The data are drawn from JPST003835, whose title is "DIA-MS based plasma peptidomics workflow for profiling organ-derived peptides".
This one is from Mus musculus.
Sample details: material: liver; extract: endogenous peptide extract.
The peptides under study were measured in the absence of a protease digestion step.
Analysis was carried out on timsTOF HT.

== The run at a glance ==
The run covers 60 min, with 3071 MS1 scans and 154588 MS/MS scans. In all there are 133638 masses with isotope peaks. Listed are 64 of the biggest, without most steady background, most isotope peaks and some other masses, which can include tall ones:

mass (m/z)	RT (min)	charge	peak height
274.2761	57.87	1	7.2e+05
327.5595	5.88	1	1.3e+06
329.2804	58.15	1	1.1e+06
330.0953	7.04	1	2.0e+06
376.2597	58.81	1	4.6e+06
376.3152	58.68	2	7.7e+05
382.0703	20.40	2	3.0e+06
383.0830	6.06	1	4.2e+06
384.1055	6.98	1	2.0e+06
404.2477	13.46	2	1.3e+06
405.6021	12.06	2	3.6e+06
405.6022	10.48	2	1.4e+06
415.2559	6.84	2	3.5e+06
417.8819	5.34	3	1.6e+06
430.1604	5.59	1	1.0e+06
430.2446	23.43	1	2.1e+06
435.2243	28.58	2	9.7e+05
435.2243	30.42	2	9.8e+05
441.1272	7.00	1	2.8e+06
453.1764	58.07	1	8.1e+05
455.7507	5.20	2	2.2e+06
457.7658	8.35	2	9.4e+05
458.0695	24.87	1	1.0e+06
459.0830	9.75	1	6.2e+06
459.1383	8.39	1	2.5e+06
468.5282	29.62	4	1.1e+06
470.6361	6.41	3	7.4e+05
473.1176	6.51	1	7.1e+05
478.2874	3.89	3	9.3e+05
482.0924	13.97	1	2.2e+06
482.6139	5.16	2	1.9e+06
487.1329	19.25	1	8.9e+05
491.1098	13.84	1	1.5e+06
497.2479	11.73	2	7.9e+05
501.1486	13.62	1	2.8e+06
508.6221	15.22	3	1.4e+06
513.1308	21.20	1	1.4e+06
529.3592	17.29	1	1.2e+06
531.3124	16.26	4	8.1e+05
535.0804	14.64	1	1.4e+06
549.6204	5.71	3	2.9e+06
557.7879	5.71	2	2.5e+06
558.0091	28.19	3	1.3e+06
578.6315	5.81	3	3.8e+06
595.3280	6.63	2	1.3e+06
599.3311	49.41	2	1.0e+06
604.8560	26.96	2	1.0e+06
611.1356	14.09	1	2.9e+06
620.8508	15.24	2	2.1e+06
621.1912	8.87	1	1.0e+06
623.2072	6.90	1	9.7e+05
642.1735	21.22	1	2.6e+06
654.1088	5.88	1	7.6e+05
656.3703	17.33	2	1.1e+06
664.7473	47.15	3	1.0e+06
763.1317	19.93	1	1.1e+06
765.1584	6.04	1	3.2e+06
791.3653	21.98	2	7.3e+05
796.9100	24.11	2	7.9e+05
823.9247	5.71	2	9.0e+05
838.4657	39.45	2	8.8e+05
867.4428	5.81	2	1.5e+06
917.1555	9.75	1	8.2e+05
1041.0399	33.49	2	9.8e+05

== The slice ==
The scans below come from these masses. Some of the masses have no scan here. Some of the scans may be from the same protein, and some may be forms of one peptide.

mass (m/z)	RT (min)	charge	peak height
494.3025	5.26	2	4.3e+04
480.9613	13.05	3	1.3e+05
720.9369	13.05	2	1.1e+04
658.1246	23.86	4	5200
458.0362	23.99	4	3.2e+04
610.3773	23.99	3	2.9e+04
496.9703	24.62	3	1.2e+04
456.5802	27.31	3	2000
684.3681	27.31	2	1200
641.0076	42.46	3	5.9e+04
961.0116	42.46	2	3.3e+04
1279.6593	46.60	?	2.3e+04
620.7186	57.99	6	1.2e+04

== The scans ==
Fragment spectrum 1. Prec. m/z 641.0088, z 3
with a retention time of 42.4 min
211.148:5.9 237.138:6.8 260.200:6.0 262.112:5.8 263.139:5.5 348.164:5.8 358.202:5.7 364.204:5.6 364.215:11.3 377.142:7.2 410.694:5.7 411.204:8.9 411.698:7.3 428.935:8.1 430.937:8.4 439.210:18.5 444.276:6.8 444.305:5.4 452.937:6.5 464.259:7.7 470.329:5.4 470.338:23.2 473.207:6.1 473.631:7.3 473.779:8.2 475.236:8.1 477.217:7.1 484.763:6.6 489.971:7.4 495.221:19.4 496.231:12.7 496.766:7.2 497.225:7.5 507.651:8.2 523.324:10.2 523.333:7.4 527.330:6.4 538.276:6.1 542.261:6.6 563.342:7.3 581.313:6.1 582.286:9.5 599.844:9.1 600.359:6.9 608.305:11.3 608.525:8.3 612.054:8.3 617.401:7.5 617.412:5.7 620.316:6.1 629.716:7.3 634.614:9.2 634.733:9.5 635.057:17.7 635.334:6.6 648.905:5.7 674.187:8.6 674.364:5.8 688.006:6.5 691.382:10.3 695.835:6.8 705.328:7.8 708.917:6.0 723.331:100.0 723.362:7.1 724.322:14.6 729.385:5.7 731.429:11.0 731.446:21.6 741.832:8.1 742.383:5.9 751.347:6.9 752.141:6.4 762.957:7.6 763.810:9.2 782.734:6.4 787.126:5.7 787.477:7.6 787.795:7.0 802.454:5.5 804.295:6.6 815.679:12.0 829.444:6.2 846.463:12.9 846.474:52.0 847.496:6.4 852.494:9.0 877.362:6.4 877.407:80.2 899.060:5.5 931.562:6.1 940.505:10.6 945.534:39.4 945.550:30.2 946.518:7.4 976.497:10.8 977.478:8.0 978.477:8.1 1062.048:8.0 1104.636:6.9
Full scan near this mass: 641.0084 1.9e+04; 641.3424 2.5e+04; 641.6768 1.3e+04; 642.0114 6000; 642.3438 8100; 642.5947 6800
Likeliest peptide: HVEELDPGVVDNFPLLK (prob. 99%)
Source protein: Glutathione S-transferase A3 (Gsta3, P30115)
Matched peaks: b2 = 237.14, y2 = 260.20, b3-H2O = 348.16, b7^2 = 410.69, b8^2 = 439.21, y4 = 470.34, b4-H2O = 477.22, b4 = 495.22, b10^2 = 538.28, int. PGVVDN = 582.29, y11^2 = 599.84, b5 = 608.31, y5 = 617.40, precursor-NH3^3 = 635.33, b6-H2O = 705.33, b6 = 723.33, y6 = 731.45, y7-NH3 = 829.44, y7 = 846.47, b8 = 877.41, y8 = 945.53

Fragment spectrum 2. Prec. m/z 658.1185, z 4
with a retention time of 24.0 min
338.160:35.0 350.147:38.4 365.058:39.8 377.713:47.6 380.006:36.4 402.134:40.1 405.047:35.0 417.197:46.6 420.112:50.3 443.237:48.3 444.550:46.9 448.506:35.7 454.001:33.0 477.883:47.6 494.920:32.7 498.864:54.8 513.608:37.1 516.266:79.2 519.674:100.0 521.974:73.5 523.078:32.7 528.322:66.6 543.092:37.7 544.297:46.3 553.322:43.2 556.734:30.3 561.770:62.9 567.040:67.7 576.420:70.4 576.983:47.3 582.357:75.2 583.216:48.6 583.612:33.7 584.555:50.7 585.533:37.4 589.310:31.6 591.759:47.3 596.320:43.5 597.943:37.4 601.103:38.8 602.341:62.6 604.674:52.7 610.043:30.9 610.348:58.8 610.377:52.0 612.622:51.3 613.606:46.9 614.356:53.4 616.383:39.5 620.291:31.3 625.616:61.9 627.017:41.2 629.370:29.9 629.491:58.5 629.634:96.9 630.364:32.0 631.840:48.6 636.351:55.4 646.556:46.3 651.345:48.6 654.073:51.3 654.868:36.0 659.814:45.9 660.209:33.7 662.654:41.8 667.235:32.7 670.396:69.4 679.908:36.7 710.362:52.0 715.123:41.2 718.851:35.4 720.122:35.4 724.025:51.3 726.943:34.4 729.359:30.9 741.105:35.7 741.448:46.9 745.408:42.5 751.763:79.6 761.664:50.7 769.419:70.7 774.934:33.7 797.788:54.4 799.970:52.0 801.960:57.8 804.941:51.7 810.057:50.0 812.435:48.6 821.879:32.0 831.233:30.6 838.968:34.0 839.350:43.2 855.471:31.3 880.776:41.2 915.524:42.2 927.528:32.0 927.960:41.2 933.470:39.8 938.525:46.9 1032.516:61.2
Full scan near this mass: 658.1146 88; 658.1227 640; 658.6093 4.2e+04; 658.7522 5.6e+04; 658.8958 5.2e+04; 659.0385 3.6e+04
Likeliest peptide: not identified

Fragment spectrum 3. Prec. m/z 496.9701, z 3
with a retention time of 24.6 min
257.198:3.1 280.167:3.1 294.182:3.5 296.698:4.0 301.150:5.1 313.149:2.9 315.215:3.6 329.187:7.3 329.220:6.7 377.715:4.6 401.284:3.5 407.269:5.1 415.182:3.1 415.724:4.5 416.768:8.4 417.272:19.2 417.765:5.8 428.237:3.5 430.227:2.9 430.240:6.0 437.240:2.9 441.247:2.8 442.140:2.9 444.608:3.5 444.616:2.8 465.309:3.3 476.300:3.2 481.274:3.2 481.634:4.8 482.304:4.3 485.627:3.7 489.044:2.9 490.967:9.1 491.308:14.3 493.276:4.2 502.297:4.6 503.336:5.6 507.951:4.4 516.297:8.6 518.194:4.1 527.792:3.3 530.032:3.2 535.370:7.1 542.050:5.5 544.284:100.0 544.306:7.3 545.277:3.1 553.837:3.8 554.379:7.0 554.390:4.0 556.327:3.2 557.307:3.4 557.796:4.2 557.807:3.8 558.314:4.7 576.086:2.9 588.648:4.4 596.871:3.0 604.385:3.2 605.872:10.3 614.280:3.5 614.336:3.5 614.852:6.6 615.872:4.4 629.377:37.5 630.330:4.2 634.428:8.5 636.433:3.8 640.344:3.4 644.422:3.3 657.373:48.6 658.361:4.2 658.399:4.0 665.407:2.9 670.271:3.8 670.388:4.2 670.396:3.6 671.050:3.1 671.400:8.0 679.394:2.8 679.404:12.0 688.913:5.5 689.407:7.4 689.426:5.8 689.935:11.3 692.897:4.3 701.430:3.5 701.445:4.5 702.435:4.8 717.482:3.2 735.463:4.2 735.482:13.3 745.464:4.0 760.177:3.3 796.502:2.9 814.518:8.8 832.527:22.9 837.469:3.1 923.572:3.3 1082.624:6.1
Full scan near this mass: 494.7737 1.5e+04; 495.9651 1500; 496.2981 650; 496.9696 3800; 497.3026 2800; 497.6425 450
Likeliest peptide: SRVSNLPTVKKFL (prob. 99%)
Source protein: Glutathione S-transferase A3 (Gsta3, P30115)
Matched peaks: int. KK = 257.20, int. VSN = 301.15, a3 = 315.22, b6^2 = 329.19, int. TVK = 329.22, b7^2 = 377.72, y3 = 407.27, y7^2 = 416.77, b8^2 = 428.24, b4 = 430.24, precursor-H2O^3 = 490.97, int. VKKF = 503.34, y4 = 535.37, b5 = 544.28, b11-H2O^2 = 596.87, b11^2 = 605.87, a6 = 629.38, y5 = 634.43, b6-NH3 = 640.34, b6 = 657.37, b12-H2O^2 = 670.40, b12^2 = 679.40, y12^2 = 701.43, y6 = 735.48, y7-H2O = 814.52, y7 = 832.53, b8-H2O = 837.47, b10 = 1082.62

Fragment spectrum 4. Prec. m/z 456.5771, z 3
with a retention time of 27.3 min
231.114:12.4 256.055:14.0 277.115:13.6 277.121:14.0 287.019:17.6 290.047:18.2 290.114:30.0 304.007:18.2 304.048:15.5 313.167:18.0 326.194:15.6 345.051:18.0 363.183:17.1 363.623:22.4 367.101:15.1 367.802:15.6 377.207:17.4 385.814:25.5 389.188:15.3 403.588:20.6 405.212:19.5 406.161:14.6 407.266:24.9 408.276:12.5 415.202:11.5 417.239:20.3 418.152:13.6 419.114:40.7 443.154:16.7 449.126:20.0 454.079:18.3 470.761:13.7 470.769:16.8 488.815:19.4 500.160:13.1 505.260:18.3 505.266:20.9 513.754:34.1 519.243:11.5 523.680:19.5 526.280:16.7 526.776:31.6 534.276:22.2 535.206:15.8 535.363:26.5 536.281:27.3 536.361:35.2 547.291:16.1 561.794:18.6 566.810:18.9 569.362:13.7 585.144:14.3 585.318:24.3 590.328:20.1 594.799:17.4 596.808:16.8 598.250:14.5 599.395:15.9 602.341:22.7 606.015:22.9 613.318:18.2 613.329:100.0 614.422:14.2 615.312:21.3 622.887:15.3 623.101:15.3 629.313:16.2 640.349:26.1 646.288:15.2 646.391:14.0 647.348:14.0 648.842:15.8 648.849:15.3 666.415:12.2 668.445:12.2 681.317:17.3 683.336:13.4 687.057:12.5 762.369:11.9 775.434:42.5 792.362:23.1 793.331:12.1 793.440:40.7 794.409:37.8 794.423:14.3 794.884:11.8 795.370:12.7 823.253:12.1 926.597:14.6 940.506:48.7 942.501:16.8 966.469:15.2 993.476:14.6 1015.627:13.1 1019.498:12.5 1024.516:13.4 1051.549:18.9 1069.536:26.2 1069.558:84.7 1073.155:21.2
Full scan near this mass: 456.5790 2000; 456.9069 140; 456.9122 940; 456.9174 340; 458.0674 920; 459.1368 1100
Likeliest peptide: AAGVEFEEKFLK (prob. 99%)
Source protein: Glutathione S-transferase A3 (Gsta3, P30115)
Matched peaks: int. EKF = 405.21, int. EFE = 406.16, y3 = 407.27, y7^2 = 470.76, y8-H2O^2 = 526.28, y8-NH3^2 = 526.78, int. EFEE = 535.21, y4 = 535.36, y10^2 = 613.33, y5-H2O = 646.39, y11^2 = 648.84, y6-H2O = 775.43, y6 = 793.44, y7 = 940.51, y8-H2O = 1051.55, y8 = 1069.56

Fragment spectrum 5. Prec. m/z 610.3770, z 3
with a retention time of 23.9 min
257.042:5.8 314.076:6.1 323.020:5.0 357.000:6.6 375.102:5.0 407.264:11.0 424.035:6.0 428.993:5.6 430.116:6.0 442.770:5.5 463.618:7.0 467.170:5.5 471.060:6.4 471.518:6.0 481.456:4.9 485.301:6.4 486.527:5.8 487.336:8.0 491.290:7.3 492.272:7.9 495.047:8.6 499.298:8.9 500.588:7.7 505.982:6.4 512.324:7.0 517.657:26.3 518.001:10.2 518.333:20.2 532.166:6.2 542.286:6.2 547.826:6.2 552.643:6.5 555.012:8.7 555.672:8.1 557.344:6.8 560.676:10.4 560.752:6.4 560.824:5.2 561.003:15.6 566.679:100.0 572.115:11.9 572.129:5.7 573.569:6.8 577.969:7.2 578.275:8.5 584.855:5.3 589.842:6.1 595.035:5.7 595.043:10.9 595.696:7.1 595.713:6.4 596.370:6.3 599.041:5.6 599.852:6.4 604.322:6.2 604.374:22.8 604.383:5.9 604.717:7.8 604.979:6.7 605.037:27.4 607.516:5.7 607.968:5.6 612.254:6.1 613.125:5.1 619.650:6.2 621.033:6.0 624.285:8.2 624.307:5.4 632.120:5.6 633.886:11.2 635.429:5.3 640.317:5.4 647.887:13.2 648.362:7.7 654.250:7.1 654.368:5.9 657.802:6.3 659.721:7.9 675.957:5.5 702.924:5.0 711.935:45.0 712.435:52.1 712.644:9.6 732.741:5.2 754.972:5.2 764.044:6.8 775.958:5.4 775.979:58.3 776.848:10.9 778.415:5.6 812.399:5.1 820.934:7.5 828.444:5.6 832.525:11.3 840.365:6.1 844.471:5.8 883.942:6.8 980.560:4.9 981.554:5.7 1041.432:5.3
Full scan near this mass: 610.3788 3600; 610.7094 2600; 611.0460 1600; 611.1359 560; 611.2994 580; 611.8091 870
Relative to scan 3, this peptide measures about 340.22 Da heavier. The peaks in common include that scan's y3 and y7. Shifted by that mass, divided by the ion's charge: scan 3's b6^2 to 499.30 (b9^2 here), b7^2 to 547.83 (b10^2 here), b11^2 to 775.98 (b14^2 here).
Likeliest peptide: ALRSRVSNLPTVKKFL (prob. 90%)
Source protein: Glutathione S-transferase A3 (Gsta3, P30115)
Matched peaks: y3 = 407.26, b9^2 = 499.30, y4-NH3 = 518.33, b10^2 = 547.83, b11-NH3^2 = 589.84, precursor-H2O^3 = 604.37, b12^2 = 647.89, b13-H2O^2 = 702.92, b13^2 = 711.94, b13^2 M+1 = 712.44, b14^2 = 775.98, y7 = 832.53, b9-NH3 = 980.56

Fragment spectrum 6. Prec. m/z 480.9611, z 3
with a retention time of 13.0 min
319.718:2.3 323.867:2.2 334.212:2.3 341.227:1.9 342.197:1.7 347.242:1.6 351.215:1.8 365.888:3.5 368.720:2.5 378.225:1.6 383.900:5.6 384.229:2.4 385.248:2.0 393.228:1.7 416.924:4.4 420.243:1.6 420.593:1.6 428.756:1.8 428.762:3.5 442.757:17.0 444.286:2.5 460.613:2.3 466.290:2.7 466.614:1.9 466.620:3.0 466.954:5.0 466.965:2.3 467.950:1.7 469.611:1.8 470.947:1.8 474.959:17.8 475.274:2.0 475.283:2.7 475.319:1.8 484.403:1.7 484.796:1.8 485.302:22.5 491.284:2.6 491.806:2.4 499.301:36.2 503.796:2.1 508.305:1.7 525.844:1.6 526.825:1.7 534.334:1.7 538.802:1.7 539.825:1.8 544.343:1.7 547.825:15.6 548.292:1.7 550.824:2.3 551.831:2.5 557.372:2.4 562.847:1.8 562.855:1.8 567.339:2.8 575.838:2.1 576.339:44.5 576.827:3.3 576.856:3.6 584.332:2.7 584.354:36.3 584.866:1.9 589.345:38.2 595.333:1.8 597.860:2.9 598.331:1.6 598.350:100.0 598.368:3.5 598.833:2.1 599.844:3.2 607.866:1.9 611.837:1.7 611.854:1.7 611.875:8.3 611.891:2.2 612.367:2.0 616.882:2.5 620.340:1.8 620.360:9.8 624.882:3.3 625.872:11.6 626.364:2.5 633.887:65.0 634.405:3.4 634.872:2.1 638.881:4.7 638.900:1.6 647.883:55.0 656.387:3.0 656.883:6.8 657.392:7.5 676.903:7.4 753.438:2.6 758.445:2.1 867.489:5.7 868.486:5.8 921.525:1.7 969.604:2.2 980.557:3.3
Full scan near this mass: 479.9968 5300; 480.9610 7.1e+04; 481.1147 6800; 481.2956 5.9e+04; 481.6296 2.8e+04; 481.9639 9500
Relative to scan 5, the neutral mass is about 388.25 Da lighter. The peaks in common include that scan's b9^2, b10^2 and b12^2. Shifted by that mass: scan 5's y7 to 444.29 (y4 here).
Likeliest peptide: ALRSRVSNLPTVK (prob. 99%)
Source protein: Glutathione S-transferase A3 (Gsta3, P30115)
Matched peaks: b3 = 341.23, b8^2 = 442.76, y4 = 444.29, precursor-H2O^3 = 474.96, precursor-NH3^3 = 475.28, b9^2 = 499.30, b10^2 = 547.83, y10^2 = 550.82, y5 = 557.37, b5-NH3 = 567.34, b5 = 584.35, b11-H2O^2 = 589.35, b11^2 = 598.35, y11-NH3^2 = 620.36, b12-H2O^2 = 638.88, b12^2 = 647.88, y12-NH3^2 = 676.90, b7-NH3 = 753.44, y7 = 758.45, b8-NH3 = 867.49, b8-NH3 M+1 = 868.49, b9-NH3 = 980.56

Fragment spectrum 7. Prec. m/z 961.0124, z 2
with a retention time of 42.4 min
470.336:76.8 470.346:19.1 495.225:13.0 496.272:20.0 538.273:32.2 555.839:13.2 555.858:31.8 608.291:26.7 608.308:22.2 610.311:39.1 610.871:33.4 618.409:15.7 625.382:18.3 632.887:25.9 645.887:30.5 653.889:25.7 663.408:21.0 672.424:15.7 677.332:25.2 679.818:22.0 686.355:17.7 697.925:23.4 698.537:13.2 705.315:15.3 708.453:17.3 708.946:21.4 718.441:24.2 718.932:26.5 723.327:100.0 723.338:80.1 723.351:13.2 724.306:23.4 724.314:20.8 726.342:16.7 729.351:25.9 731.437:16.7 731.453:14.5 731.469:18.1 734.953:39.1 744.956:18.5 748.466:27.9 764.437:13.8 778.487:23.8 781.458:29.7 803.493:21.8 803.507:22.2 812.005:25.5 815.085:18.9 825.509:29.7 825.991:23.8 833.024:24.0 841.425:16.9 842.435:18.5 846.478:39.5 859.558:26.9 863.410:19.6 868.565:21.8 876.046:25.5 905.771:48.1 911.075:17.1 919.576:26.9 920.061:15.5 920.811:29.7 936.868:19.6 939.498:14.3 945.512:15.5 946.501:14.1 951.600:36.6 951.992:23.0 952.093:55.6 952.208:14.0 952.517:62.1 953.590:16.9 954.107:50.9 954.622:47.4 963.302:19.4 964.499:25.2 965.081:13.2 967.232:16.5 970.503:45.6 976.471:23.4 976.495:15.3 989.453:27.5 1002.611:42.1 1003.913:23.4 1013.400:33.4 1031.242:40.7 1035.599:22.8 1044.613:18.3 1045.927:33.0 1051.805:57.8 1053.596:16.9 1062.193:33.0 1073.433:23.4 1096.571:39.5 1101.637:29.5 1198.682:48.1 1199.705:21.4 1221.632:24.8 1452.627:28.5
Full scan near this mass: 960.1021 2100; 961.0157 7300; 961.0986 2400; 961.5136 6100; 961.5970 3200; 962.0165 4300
The same neutral mass as scan 1, at another charge and at about the same time. Shared peaks include that scan's b4, b5, b6, b10^2, y4, y6 and y7.
Likeliest peptide: HVEELDPGVVDNFPLLK (prob. 99%)
Source protein: Glutathione S-transferase A3 (Gsta3, P30115)
Matched peaks: y4 = 470.34, b4 = 495.23, b10^2 = 538.27, b5 = 608.31, b6-H2O = 705.32, b6 = 723.33, b13^2 = 726.34, y6 = 731.45, y7 = 846.48, precursor-H2O^2 = 951.99, b9 = 976.47, y9 = 1044.61, y10 = 1101.64, y11 = 1198.68

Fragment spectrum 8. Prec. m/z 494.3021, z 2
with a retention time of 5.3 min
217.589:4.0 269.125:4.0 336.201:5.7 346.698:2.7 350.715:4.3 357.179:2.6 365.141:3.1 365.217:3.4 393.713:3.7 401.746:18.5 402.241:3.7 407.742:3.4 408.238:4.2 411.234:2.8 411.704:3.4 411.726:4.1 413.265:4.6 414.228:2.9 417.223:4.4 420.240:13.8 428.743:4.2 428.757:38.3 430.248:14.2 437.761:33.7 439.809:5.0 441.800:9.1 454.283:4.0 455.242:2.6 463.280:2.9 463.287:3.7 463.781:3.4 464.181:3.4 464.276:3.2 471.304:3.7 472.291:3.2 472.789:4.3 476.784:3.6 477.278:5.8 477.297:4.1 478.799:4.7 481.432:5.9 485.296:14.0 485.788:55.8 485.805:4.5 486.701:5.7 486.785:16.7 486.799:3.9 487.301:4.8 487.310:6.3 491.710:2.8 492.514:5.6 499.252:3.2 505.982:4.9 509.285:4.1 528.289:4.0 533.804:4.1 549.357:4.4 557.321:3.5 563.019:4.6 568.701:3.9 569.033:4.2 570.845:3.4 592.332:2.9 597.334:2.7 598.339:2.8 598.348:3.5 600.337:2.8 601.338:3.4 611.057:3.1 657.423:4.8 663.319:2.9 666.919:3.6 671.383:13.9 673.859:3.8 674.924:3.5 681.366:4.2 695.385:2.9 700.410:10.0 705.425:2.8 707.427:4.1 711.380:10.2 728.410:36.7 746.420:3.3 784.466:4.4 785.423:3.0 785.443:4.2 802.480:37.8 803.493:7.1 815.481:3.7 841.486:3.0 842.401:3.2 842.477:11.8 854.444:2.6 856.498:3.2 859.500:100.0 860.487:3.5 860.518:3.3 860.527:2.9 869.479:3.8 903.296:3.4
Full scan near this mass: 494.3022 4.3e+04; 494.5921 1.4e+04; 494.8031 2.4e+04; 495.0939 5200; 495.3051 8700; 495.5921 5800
Likeliest peptide: KGPSRTTKL (prob. 98%)
Source protein: Dimethylglycine dehydrogenase, mitochondrial (Dmgdh, Q9DBT9)
Matched peaks: y7^2 = 401.75, b8-NH3^2 = 420.24, b8^2 = 428.76, y8^2 = 430.25, precursor-H2O^2 = 485.30, precursor-NH3^2 = 485.79, int. RTTK = 487.30, b5-NH3 = 509.29, int. PSRTTK = 671.38, a7 = 700.41, y6 = 705.43, b7-NH3 = 711.38, b7 = 728.41, y7-H2O = 784.47, y7-NH3 = 785.44, y7 = 802.48, y8-H2O = 841.49, y8-NH3 = 842.48, b8 = 856.50, y8 = 859.50

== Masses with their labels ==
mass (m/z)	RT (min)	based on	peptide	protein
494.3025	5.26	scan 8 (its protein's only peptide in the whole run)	KGPSRTTKL	Dmgdh (rests on one peptide)
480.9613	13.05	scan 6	ALRSRVSNLPTVK	Gsta3
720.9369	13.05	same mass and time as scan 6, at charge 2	ALRSRVSNLPTVK	Gsta3
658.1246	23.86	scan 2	unknown	-
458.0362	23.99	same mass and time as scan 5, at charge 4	ALRSRVSNLPTVKKFL	Gsta3
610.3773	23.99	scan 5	ALRSRVSNLPTVKKFL	Gsta3
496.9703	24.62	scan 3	SRVSNLPTVKKFL	Gsta3
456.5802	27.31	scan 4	AAGVEFEEKFLK	Gsta3
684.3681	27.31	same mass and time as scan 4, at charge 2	AAGVEFEEKFLK	Gsta3
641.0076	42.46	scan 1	HVEELDPGVVDNFPLLK	Gsta3
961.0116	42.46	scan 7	HVEELDPGVVDNFPLLK	Gsta3
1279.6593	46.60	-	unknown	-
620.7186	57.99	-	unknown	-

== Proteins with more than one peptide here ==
- Scans 1, 3, 4, 5, 6 and 7: 5 peptides of Glutathione S-transferase A3 (Gsta3, P30115). These scans cover residues 25-36 and 166-198 of its 221 residues.